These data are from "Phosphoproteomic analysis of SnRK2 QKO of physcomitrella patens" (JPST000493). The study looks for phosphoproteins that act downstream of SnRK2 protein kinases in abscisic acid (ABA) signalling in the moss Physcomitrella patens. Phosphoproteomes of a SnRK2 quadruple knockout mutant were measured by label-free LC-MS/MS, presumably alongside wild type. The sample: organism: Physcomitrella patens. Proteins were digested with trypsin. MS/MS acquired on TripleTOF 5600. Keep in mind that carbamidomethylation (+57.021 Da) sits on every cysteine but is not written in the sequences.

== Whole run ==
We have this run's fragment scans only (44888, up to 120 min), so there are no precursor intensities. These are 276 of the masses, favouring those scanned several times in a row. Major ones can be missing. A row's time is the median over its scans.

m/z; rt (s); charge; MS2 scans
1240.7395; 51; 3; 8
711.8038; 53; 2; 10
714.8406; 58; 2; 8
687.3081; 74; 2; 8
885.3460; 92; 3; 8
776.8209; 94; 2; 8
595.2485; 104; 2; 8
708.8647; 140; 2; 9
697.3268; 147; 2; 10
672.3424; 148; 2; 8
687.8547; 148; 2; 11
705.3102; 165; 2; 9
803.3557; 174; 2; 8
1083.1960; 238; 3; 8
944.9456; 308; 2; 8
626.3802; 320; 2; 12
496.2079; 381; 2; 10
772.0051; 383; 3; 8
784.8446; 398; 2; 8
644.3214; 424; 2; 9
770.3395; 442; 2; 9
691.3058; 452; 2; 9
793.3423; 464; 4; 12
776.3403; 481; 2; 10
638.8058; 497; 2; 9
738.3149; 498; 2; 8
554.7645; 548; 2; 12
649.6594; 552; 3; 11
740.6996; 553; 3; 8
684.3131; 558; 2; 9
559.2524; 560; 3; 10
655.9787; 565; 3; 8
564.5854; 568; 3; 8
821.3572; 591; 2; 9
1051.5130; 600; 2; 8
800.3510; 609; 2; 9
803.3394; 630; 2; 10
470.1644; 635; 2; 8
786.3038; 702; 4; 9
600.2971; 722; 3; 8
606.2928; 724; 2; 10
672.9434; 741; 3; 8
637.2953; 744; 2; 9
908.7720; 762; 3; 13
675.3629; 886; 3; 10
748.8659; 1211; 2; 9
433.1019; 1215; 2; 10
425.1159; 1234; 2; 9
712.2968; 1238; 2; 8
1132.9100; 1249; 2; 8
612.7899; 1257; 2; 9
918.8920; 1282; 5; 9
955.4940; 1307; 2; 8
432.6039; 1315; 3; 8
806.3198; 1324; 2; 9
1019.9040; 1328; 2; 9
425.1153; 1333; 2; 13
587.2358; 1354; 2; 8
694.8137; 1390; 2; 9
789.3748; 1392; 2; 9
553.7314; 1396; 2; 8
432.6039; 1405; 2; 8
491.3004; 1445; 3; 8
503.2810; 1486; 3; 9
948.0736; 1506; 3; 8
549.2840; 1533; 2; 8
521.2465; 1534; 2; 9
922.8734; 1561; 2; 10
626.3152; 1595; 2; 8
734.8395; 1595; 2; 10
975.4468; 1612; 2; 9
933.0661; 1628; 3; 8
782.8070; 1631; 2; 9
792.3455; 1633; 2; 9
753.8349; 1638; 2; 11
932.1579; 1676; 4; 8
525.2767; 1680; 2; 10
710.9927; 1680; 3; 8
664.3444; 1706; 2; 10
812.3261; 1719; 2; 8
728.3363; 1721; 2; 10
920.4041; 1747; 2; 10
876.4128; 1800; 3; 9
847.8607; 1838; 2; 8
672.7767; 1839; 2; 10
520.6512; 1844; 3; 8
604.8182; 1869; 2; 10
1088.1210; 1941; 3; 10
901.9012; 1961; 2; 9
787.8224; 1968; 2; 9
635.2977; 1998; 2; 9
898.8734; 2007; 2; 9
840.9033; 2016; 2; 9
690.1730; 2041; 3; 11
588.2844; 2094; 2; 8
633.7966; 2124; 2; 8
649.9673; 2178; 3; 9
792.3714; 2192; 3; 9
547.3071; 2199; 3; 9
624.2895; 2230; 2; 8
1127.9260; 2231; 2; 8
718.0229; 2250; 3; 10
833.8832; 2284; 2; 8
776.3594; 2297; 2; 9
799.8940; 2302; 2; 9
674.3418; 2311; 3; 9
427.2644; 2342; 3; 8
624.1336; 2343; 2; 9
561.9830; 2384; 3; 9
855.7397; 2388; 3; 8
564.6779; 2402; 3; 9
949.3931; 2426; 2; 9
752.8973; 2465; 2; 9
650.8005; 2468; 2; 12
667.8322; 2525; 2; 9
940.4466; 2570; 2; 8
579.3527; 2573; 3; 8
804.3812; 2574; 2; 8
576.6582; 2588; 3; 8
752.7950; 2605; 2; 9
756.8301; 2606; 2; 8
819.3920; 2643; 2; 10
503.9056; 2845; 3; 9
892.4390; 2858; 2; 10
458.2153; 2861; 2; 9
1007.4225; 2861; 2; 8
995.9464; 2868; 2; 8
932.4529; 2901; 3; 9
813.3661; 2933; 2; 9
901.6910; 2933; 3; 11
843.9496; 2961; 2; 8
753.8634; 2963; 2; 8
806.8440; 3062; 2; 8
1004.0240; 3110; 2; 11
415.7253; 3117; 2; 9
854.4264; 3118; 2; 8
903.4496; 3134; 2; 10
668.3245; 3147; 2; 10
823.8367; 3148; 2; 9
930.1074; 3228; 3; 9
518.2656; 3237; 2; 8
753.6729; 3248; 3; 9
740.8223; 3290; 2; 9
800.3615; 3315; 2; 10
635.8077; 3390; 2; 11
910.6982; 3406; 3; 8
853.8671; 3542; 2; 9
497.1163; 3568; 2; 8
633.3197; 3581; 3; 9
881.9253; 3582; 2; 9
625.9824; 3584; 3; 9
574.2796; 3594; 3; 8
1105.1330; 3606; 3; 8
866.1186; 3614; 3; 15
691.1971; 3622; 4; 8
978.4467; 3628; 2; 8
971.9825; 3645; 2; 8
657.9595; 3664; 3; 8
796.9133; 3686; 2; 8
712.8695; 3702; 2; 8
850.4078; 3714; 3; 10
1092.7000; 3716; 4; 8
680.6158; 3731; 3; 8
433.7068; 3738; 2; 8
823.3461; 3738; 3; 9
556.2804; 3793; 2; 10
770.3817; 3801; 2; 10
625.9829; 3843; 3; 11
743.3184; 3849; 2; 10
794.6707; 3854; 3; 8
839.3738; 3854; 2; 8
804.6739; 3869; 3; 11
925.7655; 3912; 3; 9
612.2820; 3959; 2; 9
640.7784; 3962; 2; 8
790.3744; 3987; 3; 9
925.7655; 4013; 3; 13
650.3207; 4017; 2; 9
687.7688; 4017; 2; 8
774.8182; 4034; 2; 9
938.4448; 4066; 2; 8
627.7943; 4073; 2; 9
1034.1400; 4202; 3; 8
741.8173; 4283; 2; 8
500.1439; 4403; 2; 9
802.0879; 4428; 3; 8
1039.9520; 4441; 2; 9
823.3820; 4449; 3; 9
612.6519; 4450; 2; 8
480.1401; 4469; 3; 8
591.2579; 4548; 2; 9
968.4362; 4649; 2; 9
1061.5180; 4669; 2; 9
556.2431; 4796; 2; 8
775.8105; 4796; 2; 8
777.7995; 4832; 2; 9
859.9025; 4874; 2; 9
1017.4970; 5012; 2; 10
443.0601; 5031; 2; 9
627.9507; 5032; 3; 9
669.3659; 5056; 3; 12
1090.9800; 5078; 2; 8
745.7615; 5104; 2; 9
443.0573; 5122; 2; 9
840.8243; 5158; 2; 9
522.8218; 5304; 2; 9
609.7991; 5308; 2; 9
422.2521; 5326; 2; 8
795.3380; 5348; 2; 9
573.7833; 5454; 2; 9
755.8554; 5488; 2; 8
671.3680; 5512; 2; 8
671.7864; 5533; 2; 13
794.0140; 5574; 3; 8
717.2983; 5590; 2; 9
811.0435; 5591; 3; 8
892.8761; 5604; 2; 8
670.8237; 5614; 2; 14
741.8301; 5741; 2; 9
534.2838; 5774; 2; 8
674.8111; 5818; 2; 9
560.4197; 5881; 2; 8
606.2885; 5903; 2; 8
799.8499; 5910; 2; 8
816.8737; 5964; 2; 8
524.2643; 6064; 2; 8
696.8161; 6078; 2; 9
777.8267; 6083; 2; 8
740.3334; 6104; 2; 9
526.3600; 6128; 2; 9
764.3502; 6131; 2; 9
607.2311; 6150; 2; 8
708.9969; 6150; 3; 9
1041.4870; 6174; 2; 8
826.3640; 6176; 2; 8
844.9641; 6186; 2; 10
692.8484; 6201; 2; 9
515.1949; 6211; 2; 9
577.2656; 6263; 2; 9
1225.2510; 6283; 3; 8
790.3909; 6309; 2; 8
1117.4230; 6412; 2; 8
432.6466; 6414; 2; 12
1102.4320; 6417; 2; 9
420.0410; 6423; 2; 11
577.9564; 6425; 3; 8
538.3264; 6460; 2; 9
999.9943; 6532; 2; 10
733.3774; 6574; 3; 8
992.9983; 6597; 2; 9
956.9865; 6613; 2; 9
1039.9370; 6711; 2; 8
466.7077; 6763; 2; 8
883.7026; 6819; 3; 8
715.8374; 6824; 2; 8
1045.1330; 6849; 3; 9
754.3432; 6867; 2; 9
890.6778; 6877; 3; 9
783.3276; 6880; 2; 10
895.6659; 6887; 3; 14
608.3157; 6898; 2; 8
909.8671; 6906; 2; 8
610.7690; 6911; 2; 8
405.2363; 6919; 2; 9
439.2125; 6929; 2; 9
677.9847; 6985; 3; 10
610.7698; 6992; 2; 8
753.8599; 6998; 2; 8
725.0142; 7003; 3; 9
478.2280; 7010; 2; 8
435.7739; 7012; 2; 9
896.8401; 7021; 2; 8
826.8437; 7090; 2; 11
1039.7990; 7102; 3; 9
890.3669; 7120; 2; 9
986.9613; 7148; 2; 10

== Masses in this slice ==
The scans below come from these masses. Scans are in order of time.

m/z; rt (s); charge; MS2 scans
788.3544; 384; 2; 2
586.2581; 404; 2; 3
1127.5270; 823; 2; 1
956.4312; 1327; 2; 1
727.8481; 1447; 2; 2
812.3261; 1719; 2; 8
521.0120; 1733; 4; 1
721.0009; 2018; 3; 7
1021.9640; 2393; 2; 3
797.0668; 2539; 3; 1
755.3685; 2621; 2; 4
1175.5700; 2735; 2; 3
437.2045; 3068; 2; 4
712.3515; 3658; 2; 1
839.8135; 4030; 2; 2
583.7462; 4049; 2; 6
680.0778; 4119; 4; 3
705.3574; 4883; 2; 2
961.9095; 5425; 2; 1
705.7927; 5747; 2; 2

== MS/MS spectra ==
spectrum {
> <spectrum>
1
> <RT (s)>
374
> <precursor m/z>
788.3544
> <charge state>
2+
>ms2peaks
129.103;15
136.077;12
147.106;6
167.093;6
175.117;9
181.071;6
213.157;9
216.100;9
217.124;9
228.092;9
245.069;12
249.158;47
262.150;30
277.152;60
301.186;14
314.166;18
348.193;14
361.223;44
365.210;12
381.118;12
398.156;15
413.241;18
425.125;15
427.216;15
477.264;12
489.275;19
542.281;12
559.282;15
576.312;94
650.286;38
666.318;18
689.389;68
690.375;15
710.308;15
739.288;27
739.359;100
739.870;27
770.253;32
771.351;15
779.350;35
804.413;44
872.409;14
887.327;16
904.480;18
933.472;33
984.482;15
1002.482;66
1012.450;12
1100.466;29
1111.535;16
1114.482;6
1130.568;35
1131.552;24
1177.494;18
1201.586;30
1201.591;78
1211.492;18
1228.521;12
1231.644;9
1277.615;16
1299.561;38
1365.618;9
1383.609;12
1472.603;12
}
Top candidate: IYAQS[Phospho]EDLSQVSR
Estimated confidence: confident
Peak assignments: 136.077 imm Y | 175.117 y1 | 216.100 int SQ | 249.158 a2 | 262.150 y2 | 277.152 b2 | 348.193 b3 | 361.223 y3 | 489.275 y4 | 559.282 y5-NH3 | 576.312 y5 | 650.286 y11^2 | 689.389 y6 | 739.359 parent-H3PO4^2 | 779.350 parent-H2O^2 | 804.413 y7 | 887.327 b7 | 933.472 y8 | 1002.482 y9-H3PO4 | 1100.466 y9 | 1201.586 y11-H3PO4 | 1211.492 y10-NH3 | 1228.521 y10 | 1299.561 y11 | 1383.609 b12-H2O

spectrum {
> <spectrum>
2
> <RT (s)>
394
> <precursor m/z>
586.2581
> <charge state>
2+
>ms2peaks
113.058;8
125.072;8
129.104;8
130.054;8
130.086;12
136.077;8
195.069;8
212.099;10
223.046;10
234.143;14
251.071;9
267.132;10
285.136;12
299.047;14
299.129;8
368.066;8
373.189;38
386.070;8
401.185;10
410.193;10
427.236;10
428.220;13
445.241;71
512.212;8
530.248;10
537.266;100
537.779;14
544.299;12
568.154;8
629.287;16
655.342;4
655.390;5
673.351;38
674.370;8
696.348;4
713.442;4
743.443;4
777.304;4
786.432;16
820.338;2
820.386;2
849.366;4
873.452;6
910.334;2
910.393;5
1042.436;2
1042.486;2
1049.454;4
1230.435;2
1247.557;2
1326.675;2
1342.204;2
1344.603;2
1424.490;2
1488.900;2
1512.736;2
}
Top candidate: S[Phospho]MSIEVPNSK
Estimated confidence: confident
Peak assignments: 130.086 y1-NH3 | 234.143 y2 | 299.047 b2 | 368.066 b3-H2O | 401.185 b4-H3PO4 | 427.236 y4-H2O | 428.220 y4-NH3 | 445.241 y4 | 537.266 parent-H3PO4^2 | 544.299 y5 | 629.287 b6-H3PO4 | 655.342 y6-H2O | 673.351 y6 | 786.432 y7 | 873.452 y8

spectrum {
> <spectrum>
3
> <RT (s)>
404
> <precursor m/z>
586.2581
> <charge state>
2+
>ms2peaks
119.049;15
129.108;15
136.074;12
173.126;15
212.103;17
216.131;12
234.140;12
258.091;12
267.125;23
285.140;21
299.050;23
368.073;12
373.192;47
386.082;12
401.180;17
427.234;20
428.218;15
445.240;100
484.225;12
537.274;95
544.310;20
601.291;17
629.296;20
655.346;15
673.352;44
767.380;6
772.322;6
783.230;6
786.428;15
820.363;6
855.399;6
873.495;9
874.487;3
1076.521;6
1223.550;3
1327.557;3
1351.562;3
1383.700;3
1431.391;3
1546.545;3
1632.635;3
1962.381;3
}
Same precursor as scan 2 and at about the same time. Shared peaks include that scan's b2, y4, y5, y6 and y7.
Top candidate: S[Phospho]MSIEVPNSK
Estimated confidence: fairly confident
Peak assignments: 212.103 int PN | 216.131 y2-H2O | 299.050 b2 | 368.073 b3-H2O | 386.082 b3 | 401.180 b4-H3PO4 | 427.234 y4-H2O | 428.218 y4-NH3 | 445.240 y4 | 537.274 parent-H3PO4^2 | 544.310 y5 | 629.296 b6-H3PO4 | 655.346 y6-H2O | 673.352 y6 | 786.428 y7

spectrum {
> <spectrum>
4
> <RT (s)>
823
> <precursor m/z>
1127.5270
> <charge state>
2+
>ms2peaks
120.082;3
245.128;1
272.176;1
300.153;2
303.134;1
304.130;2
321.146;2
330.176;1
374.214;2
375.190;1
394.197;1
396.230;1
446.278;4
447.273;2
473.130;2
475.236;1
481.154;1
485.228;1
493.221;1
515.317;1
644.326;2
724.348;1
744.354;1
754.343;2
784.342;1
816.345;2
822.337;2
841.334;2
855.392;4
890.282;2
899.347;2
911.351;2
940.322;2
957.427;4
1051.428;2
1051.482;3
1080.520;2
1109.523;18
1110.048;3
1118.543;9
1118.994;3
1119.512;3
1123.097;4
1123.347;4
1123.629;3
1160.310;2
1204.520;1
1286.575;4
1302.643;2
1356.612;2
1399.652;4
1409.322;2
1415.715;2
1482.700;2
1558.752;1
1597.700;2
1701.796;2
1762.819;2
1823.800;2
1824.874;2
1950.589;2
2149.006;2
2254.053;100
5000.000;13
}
Top candidate: ELGMPIVMHDYLTGGFTANTS
Estimated confidence: fairly confident
Peak assignments: 120.082 imm F | 300.153 b3 | 303.134 y3-H2O | 321.146 y3 | 493.221 y5 | 754.343 y8 | 855.392 y9 | 1118.543 parent-H2O^2 | 1286.575 b11 | 1399.652 b12 | 1482.700 b13-H2O | 2149.006 b20 | 2254.053 parent

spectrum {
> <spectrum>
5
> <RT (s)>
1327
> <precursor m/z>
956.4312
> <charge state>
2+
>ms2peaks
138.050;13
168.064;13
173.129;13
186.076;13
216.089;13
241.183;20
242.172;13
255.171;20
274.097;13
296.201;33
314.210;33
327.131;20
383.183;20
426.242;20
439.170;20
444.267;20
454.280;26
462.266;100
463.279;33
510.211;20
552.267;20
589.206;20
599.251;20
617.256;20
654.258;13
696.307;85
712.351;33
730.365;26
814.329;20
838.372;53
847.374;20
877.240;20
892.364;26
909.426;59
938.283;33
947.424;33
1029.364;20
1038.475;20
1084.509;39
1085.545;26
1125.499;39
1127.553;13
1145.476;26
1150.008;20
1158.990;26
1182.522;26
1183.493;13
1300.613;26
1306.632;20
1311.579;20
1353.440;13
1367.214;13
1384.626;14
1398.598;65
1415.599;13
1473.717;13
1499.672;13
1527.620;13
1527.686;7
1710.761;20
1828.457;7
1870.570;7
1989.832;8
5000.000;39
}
Top candidate: LSIAESEGSEAAASVAS[Phospho]PR
Estimated confidence: fairly confident
Peak assignments: 173.129 a2 | 296.201 b3-H2O | 314.210 b3 | 439.170 y3 | 510.211 y4 | 696.307 y6 | 712.351 b7-H2O | 730.365 b7 | 838.372 y8 | 847.374 y17-H2O^2 | 909.426 y9 | 947.424 parent-H2O^2 | 1038.475 y10 | 1125.499 y11 | 1182.522 y12 | 1300.613 y14-H3PO4 | 1311.579 y13 | 1398.598 y14 | 1473.717 b16 | 1527.620 y15

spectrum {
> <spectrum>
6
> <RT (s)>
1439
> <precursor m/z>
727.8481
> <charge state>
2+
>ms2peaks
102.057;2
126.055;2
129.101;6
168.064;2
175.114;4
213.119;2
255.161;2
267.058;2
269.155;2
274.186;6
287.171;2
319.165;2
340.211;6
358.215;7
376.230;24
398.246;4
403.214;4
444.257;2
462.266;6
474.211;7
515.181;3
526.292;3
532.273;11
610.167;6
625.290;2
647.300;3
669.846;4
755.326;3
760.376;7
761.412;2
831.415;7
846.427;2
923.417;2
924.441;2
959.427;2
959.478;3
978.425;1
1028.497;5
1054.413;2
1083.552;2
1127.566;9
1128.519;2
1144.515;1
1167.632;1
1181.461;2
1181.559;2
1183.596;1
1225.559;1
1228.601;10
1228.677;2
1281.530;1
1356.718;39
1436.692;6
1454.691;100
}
Top candidate: KTVS[Phospho]QALDEEVR
Estimated confidence: confident
Peak assignments: 274.186 y2 | 398.246 b4-H3PO4 | 526.292 b5-H3PO4 | 532.273 y4 | 647.300 y5 | 760.376 y6 | 831.415 y7 | 923.417 b8 | 959.478 y8 | 1028.497 y9-H3PO4 | 1083.552 b10-H3PO4 | 1127.566 y10-H3PO4 | 1225.559 y10 | 1228.601 y11-H3PO4 | 1454.691 parent

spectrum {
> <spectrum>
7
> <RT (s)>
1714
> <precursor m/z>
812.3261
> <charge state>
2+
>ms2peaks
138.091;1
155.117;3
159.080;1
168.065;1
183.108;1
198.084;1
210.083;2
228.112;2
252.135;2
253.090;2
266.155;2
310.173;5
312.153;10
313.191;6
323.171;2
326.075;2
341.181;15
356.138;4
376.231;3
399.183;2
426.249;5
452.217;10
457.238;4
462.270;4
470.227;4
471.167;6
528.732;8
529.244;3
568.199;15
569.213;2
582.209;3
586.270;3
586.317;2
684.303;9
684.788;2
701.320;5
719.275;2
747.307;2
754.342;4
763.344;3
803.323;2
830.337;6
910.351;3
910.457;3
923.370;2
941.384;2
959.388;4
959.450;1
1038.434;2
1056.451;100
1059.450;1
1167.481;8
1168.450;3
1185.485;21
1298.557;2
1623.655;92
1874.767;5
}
Top candidate: ASS[Phospho]IEPEEDEFYK
Estimated confidence: fairly confident
Also possible: AS[Phospho]SIEPEEDEFYK, doubtful
Positional isomers that this scan does not fully resolve.
Peak assignments, taking the likeliest candidate: 310.173 y2 | 326.075 b3 | 341.181 b4-H3PO4 | 457.238 y3 | 470.227 b5-H3PO4 | 471.167 int PEED | 528.732 y8^2 | 568.199 b5 | 684.303 y11-H3PO4^2 | 701.320 y5 | 763.344 parent-H3PO4^2 | 803.323 parent-H2O^2 | 830.337 y6 | 941.384 y7-H2O | 959.388 y7 | 1038.434 y8-H2O | 1056.451 y8 | 1167.481 y9-H2O | 1168.450 y9-NH3 | 1185.485 y9 | 1298.557 y10

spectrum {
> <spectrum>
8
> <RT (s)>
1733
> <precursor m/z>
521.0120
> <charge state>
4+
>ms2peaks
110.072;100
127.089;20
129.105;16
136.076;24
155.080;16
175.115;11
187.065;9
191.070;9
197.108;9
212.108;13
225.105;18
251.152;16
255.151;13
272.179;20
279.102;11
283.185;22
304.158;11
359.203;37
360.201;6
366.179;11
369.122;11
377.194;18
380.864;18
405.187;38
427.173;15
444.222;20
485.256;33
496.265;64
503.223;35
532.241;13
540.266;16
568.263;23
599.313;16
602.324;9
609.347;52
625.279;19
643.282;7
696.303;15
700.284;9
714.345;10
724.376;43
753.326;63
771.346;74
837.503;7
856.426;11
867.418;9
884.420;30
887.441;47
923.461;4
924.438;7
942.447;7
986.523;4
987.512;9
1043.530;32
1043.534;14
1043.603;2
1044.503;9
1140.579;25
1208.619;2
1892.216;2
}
Top candidate: EGVHYGAGIGPGVYDIHSPR
Estimated confidence: confident
Peak assignments: 110.072 imm H | 136.076 imm Y | 155.080 int GP | 251.152 int IH | 359.203 y3 | 366.179 int DIH | 380.864 y10^3 | 405.187 b4-H2O | 444.222 y7^2 | 496.265 y4 | 532.241 int PGVYD | 599.313 y11^2 | 609.347 y5 | 625.279 b6-H2O | 643.282 b6 | 696.303 b7-H2O | 724.376 y6 | 753.326 b8-H2O | 771.346 b8 | 884.420 b9 | 887.441 y7 | 986.523 y8 | 1043.530 y9 | 1140.579 y10

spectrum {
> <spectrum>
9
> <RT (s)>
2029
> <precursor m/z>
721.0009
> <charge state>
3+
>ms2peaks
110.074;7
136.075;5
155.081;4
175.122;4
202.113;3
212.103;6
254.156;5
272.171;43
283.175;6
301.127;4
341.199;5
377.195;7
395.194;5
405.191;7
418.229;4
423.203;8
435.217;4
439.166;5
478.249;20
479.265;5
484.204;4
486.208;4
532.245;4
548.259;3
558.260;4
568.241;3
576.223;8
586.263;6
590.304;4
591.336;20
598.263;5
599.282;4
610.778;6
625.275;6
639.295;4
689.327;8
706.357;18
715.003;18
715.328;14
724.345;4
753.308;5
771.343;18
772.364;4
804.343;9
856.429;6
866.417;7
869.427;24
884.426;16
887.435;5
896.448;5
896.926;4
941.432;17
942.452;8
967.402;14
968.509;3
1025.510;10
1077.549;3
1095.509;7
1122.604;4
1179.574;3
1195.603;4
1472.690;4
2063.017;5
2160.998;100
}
Compared with scan 8, this peptide measures about 79.96 Da heavier. Recurring here: that scan's b8 and b9. Moved by the same mass, divided by the ion's charge: scan 8's y3 to 439.166, y4 to 576.223, y6 to 804.343, y7 to 967.402, y7^2 to 484.204.
Top candidate: EGVHYGAGIGPGVYDIHS[Phospho]PR
Estimated confidence: confident
Peak assignments: 110.074 imm H | 136.075 imm Y | 155.081 int GP | 175.122 y1 | 212.103 b4^2 | 272.171 y2 | 341.199 y3-H3PO4 | 405.191 b4-H2O | 423.203 b4 | 435.217 y7-H3PO4^2 | 439.166 y3 | 478.249 y4-H3PO4 | 484.204 y7^2 | 548.259 b12^2 | 568.241 b5-H2O | 576.223 y4 | 586.263 b5 | 590.304 y11-H3PO4^2 | 591.336 y5-H3PO4 | 610.778 y10^2 | 625.275 b6-H2O | 639.295 y11^2 | 706.357 y6-H3PO4 | 715.003 parent-H2O^3 | 715.328 parent-NH3^3 | 724.345 y13^2 | 771.343 b8 | 804.343 y6 | 856.429 a9 | 866.417 b9-H2O | 869.427 y7-H3PO4 | 884.426 b9 | 941.432 b10 | 967.402 y7 | 968.509 y8-H3PO4 | 1025.510 y9-H3PO4 | 1095.509 b12 | 1179.574 y11-H3PO4 | 1472.690 b15 | 2160.998 parent

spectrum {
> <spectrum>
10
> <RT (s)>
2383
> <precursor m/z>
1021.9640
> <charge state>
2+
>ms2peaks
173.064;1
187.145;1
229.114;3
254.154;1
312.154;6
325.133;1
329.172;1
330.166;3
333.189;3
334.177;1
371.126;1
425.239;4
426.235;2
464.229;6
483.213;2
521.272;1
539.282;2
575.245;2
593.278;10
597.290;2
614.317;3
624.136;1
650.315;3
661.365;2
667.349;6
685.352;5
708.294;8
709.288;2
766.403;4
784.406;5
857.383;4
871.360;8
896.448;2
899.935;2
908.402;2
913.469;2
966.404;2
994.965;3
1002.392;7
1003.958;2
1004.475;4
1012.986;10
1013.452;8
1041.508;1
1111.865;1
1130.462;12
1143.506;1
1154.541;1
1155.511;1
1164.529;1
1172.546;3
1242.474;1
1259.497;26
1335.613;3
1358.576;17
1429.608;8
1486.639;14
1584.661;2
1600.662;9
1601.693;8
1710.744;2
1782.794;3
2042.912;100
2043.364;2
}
Top candidate: DLTLNGAVEQMYDEMASR
Estimated confidence: confident
Peak assignments: 229.114 b2 | 312.154 b3-H2O | 330.166 b3 | 333.189 y3 | 425.239 b4-H2O | 464.229 y4 | 539.282 b5-H2O | 593.278 y5 | 597.290 b6-NH3 | 614.317 b6 | 667.349 b7-H2O | 685.352 b7 | 708.294 y6 | 766.403 b8-H2O | 784.406 b8 | 857.383 y15^2 | 871.360 y7 | 896.448 b9-NH3 | 913.469 b9 | 1002.392 y8 | 1013.452 parent-NH3^2 | 1041.508 b10 | 1130.462 y9 | 1154.541 b11-H2O | 1172.546 b11 | 1242.474 y10-NH3 | 1259.497 y10 | 1335.613 b12 | 1358.576 y11 | 1429.608 y12 | 1486.639 y13 | 1600.662 y14 | 1710.744 b15 | 2042.912 parent

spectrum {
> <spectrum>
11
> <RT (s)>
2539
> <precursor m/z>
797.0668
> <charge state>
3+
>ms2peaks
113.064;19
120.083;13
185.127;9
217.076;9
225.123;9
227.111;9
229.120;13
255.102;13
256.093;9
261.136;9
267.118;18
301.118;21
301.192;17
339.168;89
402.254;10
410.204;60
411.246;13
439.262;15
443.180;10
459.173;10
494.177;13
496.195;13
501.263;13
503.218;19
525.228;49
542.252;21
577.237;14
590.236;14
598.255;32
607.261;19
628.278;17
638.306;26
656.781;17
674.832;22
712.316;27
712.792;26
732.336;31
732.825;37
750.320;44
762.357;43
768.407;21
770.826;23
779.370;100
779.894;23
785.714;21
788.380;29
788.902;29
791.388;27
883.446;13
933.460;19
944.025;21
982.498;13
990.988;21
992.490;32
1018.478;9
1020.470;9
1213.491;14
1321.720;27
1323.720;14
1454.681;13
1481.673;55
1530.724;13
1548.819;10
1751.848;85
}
Top candidate: [Gln->pyro-Glu]-QLNADISEVDPEIVDIIEHEK
Estimated confidence: fairly confident
Peak assignments: 225.123 b2 | 339.168 b3 | 410.204 b4 | 525.228 b5 | 542.252 y4 | 638.306 b6 | 768.407 y13^2 | 791.388 parent-NH3^3 | 883.446 y7 | 1321.720 y11 | 1751.848 y15

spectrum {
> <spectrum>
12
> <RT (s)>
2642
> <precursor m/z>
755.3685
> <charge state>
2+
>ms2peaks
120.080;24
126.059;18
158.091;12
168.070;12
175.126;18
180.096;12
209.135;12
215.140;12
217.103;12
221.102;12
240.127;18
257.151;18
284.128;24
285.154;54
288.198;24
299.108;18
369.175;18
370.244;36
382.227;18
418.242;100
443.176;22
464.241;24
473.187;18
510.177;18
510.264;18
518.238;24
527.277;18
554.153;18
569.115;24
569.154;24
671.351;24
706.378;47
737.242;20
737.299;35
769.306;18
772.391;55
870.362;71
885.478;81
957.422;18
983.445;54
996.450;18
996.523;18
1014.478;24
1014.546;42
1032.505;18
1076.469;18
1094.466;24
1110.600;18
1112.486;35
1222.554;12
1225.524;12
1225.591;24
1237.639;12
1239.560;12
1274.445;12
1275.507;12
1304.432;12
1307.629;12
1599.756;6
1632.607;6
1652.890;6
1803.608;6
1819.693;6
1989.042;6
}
Top candidate: LGNIELTNS[Phospho]AELR
Estimated confidence: confident
Peak assignments: 158.091 y1-NH3 | 285.154 b3 | 288.198 y2 | 527.277 b5 | 671.351 y6-H3PO4 | 706.378 parent-H3PO4^2 | 769.306 y6 | 772.391 y7-H3PO4 | 870.362 y7 | 885.478 y8-H3PO4 | 983.445 y8 | 1076.469 b10-NH3 | 1094.466 y9-H2O | 1112.486 y9 | 1225.591 y10 | 1237.639 b12-H3PO4

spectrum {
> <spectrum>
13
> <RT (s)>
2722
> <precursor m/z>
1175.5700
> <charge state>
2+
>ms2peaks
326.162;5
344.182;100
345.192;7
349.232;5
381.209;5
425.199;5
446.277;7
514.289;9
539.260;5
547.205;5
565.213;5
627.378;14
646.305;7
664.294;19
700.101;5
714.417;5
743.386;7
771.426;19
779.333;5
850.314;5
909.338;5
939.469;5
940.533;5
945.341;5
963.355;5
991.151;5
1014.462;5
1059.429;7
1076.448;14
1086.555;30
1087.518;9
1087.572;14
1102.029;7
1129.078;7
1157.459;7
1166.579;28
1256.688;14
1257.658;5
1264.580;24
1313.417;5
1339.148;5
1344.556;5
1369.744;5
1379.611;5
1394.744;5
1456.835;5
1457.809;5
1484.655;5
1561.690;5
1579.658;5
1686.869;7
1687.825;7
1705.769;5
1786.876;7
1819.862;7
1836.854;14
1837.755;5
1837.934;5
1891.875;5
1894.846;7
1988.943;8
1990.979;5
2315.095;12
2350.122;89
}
Top candidate: NDFSTVDDSLGIDSLGSLGLPVE
Estimated confidence: confident
Peak assignments: 344.182 y3 | 514.289 y5 | 547.205 b5-H2O | 627.378 y6 | 664.294 b6 | 714.417 y7 | 771.426 y8 | 779.333 b7 | 963.355 b9-H2O | 1076.448 b10-H2O | 1086.555 y11 | 1166.579 parent-H2O^2 | 1256.688 y13 | 1264.580 b12 | 1369.744 y14 | 1379.611 b13 | 1561.690 b15-H2O | 1686.869 y17 | 1705.769 b17-H2O | 1819.862 b18-NH3 | 1836.854 b18 | 1988.943 b20-H2O

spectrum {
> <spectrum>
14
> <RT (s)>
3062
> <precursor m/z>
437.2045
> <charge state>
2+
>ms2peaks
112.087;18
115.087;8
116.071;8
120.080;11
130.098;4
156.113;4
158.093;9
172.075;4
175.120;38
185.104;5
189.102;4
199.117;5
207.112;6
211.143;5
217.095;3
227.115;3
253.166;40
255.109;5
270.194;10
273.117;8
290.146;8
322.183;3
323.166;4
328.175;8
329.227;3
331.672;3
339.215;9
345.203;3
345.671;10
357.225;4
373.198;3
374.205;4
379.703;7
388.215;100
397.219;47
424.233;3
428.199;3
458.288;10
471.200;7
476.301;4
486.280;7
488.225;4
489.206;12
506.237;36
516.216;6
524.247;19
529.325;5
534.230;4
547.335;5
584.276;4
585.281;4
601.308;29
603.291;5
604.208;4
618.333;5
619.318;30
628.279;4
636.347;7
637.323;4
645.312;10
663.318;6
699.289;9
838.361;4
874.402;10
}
Top candidate: RLSSSS[Phospho]R picked at isotope +1
Estimated confidence: doubtful
Also possible: RLSS[Phospho]SSR picked at isotope +1, doubtful; RLSSS[Phospho]SR picked at isotope +1, doubtful
Positional isomers that this scan does not fully resolve.
Peak assignments, taking the likeliest candidate: 112.087 imm R-NH3 | 158.093 y1-NH3 | 175.120 y1 | 253.166 b2-NH3 | 270.194 b2 | 329.227 a3 | 339.215 b3-H2O | 357.225 b3 | 618.333 y6-H3PO4

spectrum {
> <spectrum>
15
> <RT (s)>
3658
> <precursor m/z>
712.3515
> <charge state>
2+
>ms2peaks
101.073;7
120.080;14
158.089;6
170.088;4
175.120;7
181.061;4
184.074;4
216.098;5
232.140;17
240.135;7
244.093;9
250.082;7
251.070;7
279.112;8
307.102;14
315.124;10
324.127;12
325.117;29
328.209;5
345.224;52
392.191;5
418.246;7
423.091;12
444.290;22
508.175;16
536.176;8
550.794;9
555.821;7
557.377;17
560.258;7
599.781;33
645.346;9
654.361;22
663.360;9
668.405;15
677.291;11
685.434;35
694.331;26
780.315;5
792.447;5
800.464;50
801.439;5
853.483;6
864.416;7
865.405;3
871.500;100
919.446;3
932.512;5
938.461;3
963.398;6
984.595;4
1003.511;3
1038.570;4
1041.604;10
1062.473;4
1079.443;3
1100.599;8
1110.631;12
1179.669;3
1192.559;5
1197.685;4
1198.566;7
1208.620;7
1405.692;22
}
Top candidate: QSS[Phospho]GLADQLVLGR
Estimated confidence: confident
Peak assignments: 101.073 a1 | 175.120 y1 | 216.098 b2 | 232.140 y2 | 244.093 int DQ | 345.224 y3 | 423.091 b4-NH3 | 444.290 y4 | 536.176 b5-NH3 | 555.821 y11-H3PO4^2 | 557.377 y5 | 663.360 parent-H3PO4^2 | 668.405 y6-NH3 | 685.434 y6 | 800.464 y7 | 853.483 y8-H2O | 871.500 y8 | 1041.604 y10 | 1110.631 y11-H3PO4 | 1192.559 b11

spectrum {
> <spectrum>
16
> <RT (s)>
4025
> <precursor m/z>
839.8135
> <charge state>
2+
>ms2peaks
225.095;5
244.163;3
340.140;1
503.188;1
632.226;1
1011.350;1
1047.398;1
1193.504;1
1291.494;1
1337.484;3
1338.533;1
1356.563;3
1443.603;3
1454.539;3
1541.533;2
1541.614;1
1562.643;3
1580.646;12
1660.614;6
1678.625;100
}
Top candidate: HSYDESYEEQS[Phospho]PK
Estimated confidence: fairly confident
Peak assignments: 225.095 b2 | 244.163 y2 | 503.188 b4 | 632.226 b5 | 1011.350 b8 | 1047.398 y8 | 1193.504 y10-H3PO4 | 1291.494 y10 | 1337.484 b11-H3PO4 | 1356.563 y11-H3PO4 | 1443.603 y12-H3PO4 | 1454.539 y11 | 1541.533 y12 | 1678.625 parent

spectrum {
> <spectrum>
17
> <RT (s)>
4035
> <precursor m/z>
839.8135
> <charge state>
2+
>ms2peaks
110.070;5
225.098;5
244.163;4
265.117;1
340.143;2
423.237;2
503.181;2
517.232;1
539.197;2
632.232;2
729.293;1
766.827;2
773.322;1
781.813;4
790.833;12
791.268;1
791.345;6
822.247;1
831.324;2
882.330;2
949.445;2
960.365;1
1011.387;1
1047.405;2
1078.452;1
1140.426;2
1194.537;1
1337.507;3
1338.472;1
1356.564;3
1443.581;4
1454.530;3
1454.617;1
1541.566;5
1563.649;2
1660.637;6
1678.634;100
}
Same precursor as scan 16 and at about the same time. Shared peaks include that scan's b2, b4, b5, y2, y8, y11 and y12.
Top candidate: HSYDESYEEQS[Phospho]PK
Estimated confidence: confident
Peak assignments: 110.070 imm H | 225.098 b2 | 244.163 y2 | 503.181 b4 | 632.232 b5 | 790.833 parent-H3PO4^2 | 882.330 b7 | 949.445 y8-H3PO4 | 960.365 y7 | 1011.387 b8 | 1047.405 y8 | 1078.452 y9-H3PO4 | 1140.426 b9 | 1337.507 b11-H3PO4 | 1356.564 y11-H3PO4 | 1443.581 y12-H3PO4 | 1454.530 y11 | 1541.566 y12 | 1678.634 parent

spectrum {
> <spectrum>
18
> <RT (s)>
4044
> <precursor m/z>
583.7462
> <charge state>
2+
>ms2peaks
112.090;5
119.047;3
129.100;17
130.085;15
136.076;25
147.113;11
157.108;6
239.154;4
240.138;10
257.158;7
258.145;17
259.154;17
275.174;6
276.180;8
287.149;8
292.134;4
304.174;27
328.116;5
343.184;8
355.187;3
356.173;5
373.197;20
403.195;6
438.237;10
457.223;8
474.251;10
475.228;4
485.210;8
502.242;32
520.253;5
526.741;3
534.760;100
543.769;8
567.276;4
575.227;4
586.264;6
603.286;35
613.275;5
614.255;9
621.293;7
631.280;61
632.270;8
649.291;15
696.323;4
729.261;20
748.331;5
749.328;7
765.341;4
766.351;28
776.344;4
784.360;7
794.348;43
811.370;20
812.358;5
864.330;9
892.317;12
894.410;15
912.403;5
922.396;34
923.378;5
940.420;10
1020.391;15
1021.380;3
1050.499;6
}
Top candidate: RFS[Phospho]EEYQK
Estimated confidence: confident
Peak assignments: 130.085 y1-NH3 | 136.076 imm Y | 147.113 y1 | 258.145 y2-NH3 | 275.174 y2 | 276.180 a2 | 287.149 b2-NH3 | 304.174 b2 | 373.197 b3-H3PO4 | 438.237 y3 | 502.242 b4-H3PO4 | 534.760 parent-H3PO4^2 | 567.276 y4 | 575.227 parent-NH3^2 | 631.280 b5-H3PO4 | 696.323 y5 | 729.261 b5 | 765.341 y6-H3PO4 | 794.348 b6-H3PO4 | 864.330 a6 | 892.317 b6 | 912.403 y7-H3PO4 | 922.396 b7-H3PO4 | 1020.391 b7

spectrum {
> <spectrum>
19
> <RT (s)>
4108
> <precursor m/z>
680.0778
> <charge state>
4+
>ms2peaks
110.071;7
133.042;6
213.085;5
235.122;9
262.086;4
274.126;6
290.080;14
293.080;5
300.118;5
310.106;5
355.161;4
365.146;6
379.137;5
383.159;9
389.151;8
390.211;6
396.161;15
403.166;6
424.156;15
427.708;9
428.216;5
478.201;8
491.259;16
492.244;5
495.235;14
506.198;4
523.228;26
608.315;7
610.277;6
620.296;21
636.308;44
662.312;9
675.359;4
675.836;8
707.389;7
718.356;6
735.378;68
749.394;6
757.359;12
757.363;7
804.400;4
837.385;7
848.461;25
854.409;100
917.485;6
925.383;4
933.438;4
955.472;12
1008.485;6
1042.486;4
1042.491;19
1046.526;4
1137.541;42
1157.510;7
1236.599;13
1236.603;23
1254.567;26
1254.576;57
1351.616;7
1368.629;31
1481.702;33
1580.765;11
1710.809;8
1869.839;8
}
Top candidate: GDNHVLVLCEVLNPDSTPHETNTR
Estimated confidence: confident
Peak assignments: 110.071 imm H | 133.042 imm C(cam) | 213.085 int PD | 262.086 int CE-CO | 290.080 int CE | 300.118 int PDS | 389.151 int CEV | 390.211 y3 | 396.161 a4 | 403.166 int LCE | 424.156 b4 | 427.708 y7^2 | 491.259 y4 | 506.198 b5-NH3 | 523.228 b5 | 608.315 a6 | 620.296 y5 | 636.308 b6 | 675.359 b12^2 | 718.356 b7-NH3 | 735.378 b7 | 757.359 y6 | 837.385 y7-NH3 | 848.461 b8 | 854.409 y7 | 955.472 y8 | 1008.485 b9 | 1042.491 y9 | 1137.541 b10 | 1157.510 y10 | 1236.603 b11 | 1254.567 y11 | 1368.629 y12 | 1481.702 y13 | 1580.765 y14 | 1869.839 y16

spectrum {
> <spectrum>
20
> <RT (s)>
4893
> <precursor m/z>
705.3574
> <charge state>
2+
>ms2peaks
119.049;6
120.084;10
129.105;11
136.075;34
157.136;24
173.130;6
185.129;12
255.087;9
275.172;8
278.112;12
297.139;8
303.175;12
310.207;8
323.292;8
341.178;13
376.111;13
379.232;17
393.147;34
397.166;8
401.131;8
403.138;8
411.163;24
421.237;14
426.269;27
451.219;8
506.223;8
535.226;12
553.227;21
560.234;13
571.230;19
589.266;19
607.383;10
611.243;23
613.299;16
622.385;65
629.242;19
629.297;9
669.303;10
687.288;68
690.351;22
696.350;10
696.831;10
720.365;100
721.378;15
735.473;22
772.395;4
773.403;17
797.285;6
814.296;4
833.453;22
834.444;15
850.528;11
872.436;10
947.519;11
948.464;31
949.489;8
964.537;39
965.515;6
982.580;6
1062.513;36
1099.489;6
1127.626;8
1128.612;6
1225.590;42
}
Top candidate: ALYNDLPVLS[Phospho]PK
Estimated confidence: confident
Peak assignments: 136.075 imm Y | 157.136 a2 | 185.129 b2 | 278.112 int YN | 393.147 y3-H2O | 411.163 y3 | 426.269 y4-H3PO4 | 506.223 int LYND | 560.234 b5-NH3 | 613.299 y10^2 | 622.385 y6-H3PO4 | 690.351 b6 | 696.350 parent-H2O^2 | 696.831 parent-NH3^2 | 720.365 y6 | 735.473 y7-H3PO4 | 833.453 y7 | 948.464 y8 | 964.537 y9-H3PO4 | 1062.513 y9 | 1127.626 y10-H3PO4 | 1225.590 y10

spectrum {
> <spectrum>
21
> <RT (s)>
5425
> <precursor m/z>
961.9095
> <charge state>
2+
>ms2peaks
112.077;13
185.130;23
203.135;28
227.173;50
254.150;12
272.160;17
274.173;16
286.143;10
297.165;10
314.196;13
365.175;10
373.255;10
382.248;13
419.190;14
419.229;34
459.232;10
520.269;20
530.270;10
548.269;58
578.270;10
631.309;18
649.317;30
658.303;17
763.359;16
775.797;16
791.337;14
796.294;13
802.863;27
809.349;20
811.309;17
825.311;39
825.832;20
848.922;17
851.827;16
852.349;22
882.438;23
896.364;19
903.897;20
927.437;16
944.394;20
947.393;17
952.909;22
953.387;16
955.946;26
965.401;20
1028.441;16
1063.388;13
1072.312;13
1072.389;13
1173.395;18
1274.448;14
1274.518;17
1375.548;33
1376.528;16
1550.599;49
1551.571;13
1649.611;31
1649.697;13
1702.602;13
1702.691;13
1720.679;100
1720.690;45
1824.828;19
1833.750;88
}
Top candidate: ASLFETCSS[Phospho]PSSTDVALA
Estimated confidence: leaning
Also possible: ASLFETCS[Phospho]SPSSTDVALA, doubtful
Positional isomers that this scan does not fully resolve.
Peak assignments, taking the likeliest candidate: 185.130 y2-H2O | 203.135 y2 | 254.150 b3-H2O | 272.160 b3 | 274.173 y3 | 419.229 b4 | 530.270 b5-H2O | 548.269 b5 | 631.309 b6-H2O | 649.317 b6 | 791.337 b7-H2O | 809.349 b7 | 896.364 b8 | 952.909 parent-H2O^2 | 953.387 parent-NH3^2 | 965.401 b9-H3PO4 | 1063.388 b9 | 1274.518 y12 | 1375.548 y13 | 1550.599 b14 | 1649.611 b15 | 1702.691 b16-H2O | 1720.679 b16 | 1833.750 b17

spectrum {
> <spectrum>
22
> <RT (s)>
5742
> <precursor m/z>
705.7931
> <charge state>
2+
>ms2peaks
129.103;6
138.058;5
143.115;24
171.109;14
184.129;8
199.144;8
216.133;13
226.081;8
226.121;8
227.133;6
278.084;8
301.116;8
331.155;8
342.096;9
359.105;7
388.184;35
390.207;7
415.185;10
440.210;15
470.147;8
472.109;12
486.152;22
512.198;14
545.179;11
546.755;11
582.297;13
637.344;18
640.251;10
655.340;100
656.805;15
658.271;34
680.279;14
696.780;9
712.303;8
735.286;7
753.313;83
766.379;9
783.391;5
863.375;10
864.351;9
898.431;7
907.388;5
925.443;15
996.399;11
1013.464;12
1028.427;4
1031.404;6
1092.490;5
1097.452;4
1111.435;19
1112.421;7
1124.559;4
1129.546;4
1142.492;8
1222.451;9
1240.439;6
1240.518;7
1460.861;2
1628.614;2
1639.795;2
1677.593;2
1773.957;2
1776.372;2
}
Top candidate: GIEDDQPGIGDS[Phospho]K
Estimated confidence: confident
Peak assignments: 129.103 y1-H2O | 143.115 a2 | 216.133 y2-H3PO4 | 226.121 int QP | 331.155 y3-H3PO4 | 388.184 y4-H3PO4 | 415.185 b4 | 486.152 y4 | 512.198 b5-H2O | 640.251 b6-H2O | 655.340 y7-H3PO4 | 656.805 parent-H3PO4^2 | 658.271 b6 | 696.780 parent-H2O^2 | 753.313 y7 | 783.391 y8-H3PO4 | 863.375 y8-H2O | 864.351 y8-NH3 | 898.431 y9-H3PO4 | 925.443 b9 | 996.399 y9 | 1013.464 y10-H3PO4 | 1111.435 y10 | 1142.492 y11-H3PO4 | 1222.451 y11-H2O

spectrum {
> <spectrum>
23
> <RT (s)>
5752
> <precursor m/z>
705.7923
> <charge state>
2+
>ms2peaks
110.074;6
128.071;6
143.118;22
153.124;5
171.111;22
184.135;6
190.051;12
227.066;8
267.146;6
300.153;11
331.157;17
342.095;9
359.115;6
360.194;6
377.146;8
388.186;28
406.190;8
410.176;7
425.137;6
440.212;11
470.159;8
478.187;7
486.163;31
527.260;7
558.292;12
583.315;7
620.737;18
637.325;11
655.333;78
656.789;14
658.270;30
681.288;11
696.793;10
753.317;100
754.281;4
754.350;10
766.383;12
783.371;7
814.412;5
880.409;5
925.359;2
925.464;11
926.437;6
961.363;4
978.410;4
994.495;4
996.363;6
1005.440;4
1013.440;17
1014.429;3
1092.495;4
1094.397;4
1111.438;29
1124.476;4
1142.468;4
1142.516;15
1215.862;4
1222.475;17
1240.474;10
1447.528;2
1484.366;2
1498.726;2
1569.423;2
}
Same precursor as scan 22 and at about the same time. Recurring here: that scan's b6, y4, y7 and y10.
Top candidate: GIEDDQPGIGDS[Phospho]K
Estimated confidence: confident
Peak assignments: 143.118 a2 | 171.111 b2 | 300.153 b3 | 331.157 y3-H3PO4 | 388.186 y4-H3PO4 | 440.212 int PGIGD | 486.163 y4 | 558.292 y6-H3PO4 | 620.737 y11^2 | 655.333 y7-H3PO4 | 658.270 b6 | 696.793 parent-H2O^2 | 753.317 y7 | 978.410 y9-H2O | 1013.440 y10-H3PO4 | 1094.397 y10-NH3 | 1111.438 y10 | 1142.516 y11-H3PO4 | 1222.475 y11-H2O | 1240.474 y11

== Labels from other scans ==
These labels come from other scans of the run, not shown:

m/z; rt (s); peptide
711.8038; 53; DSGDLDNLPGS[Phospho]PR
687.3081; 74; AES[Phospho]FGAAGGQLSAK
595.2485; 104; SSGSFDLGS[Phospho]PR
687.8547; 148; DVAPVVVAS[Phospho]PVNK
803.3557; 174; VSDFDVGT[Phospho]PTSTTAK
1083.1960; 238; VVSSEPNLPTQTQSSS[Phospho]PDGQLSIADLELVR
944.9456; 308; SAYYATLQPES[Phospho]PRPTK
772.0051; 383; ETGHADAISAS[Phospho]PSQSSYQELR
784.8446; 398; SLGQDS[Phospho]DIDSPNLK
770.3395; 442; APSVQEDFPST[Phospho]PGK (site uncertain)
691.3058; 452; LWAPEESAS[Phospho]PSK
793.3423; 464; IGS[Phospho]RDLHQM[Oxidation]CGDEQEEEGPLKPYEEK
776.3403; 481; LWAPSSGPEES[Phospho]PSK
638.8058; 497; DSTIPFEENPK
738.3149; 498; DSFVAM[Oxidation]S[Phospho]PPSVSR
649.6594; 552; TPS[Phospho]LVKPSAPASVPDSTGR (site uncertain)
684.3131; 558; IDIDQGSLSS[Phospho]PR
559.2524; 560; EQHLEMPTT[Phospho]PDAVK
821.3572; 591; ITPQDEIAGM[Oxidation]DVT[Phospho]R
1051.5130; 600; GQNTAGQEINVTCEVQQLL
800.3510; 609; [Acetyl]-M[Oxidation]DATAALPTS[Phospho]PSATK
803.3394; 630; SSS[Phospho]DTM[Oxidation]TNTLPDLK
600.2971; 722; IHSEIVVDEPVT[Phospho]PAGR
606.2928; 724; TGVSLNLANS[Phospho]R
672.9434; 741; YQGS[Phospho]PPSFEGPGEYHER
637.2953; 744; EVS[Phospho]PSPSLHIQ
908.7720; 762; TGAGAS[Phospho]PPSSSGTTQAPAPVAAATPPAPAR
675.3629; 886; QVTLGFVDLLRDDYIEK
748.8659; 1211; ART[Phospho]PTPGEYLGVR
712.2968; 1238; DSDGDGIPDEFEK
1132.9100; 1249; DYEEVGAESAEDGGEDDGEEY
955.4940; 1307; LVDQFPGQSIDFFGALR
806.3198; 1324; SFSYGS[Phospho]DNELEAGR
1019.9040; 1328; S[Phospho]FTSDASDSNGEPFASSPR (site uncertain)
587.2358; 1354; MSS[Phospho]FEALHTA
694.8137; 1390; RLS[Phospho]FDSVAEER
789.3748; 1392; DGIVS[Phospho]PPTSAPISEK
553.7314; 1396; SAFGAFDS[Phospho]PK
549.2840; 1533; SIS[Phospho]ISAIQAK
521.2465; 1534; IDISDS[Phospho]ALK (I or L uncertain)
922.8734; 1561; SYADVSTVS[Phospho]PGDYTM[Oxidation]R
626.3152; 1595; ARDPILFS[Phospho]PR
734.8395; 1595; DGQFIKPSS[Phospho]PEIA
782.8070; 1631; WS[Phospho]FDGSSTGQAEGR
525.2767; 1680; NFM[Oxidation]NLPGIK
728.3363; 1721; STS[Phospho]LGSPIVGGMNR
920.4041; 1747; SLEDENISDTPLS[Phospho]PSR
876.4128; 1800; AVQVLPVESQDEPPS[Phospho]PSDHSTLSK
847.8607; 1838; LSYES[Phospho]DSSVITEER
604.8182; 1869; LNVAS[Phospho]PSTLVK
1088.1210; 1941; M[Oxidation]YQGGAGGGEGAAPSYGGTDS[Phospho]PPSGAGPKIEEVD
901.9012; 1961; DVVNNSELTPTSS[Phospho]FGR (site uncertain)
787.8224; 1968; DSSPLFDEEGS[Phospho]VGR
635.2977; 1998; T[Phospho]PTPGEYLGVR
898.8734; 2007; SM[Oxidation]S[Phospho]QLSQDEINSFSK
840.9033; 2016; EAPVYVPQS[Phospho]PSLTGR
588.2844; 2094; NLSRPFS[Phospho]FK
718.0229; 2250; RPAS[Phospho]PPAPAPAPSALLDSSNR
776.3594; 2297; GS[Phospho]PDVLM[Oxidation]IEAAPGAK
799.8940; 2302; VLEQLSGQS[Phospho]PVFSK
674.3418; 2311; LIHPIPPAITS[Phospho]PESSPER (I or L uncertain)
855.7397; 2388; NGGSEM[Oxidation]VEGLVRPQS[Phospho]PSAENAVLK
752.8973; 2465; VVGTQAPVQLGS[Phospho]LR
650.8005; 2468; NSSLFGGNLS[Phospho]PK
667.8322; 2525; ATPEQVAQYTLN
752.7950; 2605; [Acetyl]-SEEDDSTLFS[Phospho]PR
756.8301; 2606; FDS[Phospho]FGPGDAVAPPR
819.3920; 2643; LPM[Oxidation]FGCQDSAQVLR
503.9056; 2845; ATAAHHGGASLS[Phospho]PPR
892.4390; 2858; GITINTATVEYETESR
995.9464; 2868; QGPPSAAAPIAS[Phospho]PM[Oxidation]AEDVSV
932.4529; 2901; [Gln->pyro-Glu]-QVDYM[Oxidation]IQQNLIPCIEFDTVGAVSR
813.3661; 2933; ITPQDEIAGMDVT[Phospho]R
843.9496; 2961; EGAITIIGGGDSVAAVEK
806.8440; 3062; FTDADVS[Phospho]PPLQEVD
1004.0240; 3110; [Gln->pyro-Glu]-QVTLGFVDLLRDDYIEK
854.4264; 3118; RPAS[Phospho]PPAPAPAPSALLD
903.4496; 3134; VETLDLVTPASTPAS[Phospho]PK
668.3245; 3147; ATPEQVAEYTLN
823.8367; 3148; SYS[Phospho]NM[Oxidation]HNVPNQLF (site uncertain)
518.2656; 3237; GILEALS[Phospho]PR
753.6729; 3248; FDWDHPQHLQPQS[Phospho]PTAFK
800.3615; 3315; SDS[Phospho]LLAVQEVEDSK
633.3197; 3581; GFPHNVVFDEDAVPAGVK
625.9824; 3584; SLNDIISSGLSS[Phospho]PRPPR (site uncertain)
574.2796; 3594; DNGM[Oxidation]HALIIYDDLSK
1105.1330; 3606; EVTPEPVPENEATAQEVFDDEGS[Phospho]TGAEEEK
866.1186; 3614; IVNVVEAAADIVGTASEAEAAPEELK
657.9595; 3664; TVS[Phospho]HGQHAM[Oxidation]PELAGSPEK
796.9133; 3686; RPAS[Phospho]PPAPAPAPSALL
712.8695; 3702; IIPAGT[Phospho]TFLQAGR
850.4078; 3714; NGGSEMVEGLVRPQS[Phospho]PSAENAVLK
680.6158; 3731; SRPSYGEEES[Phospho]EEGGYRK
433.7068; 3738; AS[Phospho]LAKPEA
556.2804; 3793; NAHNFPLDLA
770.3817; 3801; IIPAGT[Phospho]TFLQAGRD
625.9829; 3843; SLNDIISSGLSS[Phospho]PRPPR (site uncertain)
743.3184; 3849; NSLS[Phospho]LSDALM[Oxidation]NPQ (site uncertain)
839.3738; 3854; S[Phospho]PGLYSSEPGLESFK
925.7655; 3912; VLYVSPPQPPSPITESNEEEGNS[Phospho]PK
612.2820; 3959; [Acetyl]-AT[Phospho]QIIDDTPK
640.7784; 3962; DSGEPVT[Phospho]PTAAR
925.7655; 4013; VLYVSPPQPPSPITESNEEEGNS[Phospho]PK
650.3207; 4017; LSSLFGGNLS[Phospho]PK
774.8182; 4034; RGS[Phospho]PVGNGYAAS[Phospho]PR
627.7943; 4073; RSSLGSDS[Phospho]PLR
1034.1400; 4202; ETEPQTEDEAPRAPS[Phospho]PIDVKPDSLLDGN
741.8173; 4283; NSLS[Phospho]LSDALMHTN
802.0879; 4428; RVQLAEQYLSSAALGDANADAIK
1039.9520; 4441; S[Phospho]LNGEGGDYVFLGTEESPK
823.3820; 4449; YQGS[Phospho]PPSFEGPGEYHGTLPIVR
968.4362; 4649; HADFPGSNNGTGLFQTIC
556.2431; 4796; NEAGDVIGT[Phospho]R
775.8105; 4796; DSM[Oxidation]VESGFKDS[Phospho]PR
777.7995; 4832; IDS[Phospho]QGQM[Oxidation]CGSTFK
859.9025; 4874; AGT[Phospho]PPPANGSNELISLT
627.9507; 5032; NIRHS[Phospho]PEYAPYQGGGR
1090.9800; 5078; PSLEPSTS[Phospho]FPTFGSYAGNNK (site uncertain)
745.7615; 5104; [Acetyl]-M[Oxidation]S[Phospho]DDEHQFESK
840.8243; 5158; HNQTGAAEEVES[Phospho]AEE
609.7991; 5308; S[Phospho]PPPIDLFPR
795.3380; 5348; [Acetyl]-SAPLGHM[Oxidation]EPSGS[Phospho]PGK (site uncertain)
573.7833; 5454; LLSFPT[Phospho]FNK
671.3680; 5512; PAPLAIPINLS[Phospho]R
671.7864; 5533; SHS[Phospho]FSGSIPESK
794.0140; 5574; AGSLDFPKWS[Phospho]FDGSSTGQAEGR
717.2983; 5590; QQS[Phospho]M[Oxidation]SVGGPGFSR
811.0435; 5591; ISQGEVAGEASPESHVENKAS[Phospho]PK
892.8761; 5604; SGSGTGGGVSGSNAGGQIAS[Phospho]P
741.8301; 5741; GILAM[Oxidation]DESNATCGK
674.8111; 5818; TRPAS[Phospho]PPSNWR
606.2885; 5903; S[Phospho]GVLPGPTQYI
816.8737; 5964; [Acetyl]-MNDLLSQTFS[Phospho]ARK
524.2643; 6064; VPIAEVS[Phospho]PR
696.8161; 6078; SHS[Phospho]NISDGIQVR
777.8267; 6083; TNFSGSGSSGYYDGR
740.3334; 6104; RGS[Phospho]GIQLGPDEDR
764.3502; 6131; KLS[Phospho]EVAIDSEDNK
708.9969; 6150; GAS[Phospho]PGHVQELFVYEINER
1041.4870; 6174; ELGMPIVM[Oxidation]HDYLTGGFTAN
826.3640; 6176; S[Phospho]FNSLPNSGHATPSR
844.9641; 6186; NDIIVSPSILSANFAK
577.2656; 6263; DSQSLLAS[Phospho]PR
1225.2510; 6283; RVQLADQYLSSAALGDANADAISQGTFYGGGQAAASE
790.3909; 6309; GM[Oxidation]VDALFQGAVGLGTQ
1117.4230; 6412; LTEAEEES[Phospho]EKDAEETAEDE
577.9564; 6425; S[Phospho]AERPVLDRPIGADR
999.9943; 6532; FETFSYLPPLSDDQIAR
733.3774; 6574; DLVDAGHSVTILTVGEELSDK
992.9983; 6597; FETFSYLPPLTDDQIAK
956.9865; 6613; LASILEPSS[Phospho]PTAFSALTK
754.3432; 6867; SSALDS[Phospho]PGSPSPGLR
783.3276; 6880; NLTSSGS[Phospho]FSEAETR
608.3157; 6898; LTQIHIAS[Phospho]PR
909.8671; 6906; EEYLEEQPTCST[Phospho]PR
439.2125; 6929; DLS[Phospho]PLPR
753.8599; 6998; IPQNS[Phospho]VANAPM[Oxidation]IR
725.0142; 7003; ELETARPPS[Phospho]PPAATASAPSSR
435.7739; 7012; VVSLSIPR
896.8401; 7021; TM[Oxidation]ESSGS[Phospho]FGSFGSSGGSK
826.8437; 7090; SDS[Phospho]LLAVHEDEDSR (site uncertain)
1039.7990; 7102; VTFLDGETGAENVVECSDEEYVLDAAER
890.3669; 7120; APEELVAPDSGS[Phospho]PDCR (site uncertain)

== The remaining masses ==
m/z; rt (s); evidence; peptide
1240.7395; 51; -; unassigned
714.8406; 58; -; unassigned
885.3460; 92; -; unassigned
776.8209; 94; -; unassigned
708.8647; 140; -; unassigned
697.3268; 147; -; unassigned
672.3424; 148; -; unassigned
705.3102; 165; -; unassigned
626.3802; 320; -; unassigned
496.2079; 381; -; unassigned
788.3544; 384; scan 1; IYAQS[Phospho]EDLSQVSR
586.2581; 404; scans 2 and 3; S[Phospho]MSIEVPNSK
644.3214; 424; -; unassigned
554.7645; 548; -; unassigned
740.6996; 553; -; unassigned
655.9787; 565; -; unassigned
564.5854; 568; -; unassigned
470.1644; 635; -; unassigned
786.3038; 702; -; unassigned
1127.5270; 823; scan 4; ELGMPIVMHDYLTGGFTANTS
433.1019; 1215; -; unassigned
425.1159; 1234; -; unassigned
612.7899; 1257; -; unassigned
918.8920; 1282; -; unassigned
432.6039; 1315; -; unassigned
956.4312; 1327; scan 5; LSIAESEGSEAAASVAS[Phospho]PR
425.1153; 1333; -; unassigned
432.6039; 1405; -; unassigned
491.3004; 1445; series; likely a PEG-type polymer or detergent, one of a series 44.026 Da apart in neutral mass
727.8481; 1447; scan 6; KTVS[Phospho]QALDEEVR
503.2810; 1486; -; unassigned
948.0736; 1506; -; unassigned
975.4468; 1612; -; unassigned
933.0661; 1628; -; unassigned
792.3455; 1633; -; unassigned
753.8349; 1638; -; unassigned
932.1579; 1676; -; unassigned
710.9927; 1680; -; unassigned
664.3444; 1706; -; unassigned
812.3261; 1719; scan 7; ASS[Phospho]IEPEEDEFYK (site uncertain)
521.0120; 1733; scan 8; EGVHYGAGIGPGVYDIHSPR
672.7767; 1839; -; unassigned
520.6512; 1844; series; likely a PEG-type polymer or detergent, one of a series 44.026 Da apart in neutral mass
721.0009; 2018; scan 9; EGVHYGAGIGPGVYDIHS[Phospho]PR
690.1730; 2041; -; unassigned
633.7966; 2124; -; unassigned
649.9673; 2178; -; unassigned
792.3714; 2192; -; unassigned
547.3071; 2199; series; likely a PEG-type polymer or detergent, one of a series 44.026 Da apart in neutral mass
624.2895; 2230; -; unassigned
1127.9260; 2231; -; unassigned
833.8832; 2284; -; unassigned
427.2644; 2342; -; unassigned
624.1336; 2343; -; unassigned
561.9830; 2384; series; likely a PEG-type polymer or detergent, one of a series 44.026 Da apart in neutral mass
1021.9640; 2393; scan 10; DLTLNGAVEQMYDEMASR
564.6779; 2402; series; likely a PEG-type polymer or detergent, one of a series 44.026 Da apart in neutral mass
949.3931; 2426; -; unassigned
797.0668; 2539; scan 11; [Gln->pyro-Glu]-QLNADISEVDPEIVDIIEHEK
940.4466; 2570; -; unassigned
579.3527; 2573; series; likely a PEG-type polymer or detergent, one of a series 44.026 Da apart in neutral mass
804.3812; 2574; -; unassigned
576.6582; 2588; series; likely a PEG-type polymer or detergent, one of a series 44.026 Da apart in neutral mass
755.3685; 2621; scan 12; LGNIELTNS[Phospho]AELR
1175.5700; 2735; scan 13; NDFSTVDDSLGIDSLGSLGLPVE
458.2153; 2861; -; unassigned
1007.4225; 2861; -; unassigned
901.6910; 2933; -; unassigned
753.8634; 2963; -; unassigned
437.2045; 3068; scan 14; RLSSSS[Phospho]R picked at isotope +1 (only a guess)
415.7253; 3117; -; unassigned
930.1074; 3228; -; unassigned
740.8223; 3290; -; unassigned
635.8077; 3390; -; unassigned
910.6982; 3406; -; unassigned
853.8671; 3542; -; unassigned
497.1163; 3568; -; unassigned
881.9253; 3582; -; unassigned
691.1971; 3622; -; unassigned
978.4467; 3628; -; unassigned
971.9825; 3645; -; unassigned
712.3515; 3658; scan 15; QSS[Phospho]GLADQLVLGR
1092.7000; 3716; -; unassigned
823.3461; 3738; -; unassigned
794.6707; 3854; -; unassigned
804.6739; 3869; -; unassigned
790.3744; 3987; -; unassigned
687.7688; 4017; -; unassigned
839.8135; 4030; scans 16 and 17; HSYDESYEEQS[Phospho]PK
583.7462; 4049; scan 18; RFS[Phospho]EEYQK
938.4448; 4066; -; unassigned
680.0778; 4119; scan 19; GDNHVLVLCEVLNPDSTPHETNTR
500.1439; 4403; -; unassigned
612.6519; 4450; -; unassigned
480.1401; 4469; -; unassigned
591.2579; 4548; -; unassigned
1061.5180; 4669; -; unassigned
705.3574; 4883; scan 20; ALYNDLPVLS[Phospho]PK
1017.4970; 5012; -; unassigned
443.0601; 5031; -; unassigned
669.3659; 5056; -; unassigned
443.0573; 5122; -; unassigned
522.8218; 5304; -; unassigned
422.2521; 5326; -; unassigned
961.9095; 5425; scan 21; ASLFETCSS[Phospho]PSSTDVALA (site uncertain)
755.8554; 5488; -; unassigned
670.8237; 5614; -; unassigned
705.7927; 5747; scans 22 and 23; GIEDDQPGIGDS[Phospho]K
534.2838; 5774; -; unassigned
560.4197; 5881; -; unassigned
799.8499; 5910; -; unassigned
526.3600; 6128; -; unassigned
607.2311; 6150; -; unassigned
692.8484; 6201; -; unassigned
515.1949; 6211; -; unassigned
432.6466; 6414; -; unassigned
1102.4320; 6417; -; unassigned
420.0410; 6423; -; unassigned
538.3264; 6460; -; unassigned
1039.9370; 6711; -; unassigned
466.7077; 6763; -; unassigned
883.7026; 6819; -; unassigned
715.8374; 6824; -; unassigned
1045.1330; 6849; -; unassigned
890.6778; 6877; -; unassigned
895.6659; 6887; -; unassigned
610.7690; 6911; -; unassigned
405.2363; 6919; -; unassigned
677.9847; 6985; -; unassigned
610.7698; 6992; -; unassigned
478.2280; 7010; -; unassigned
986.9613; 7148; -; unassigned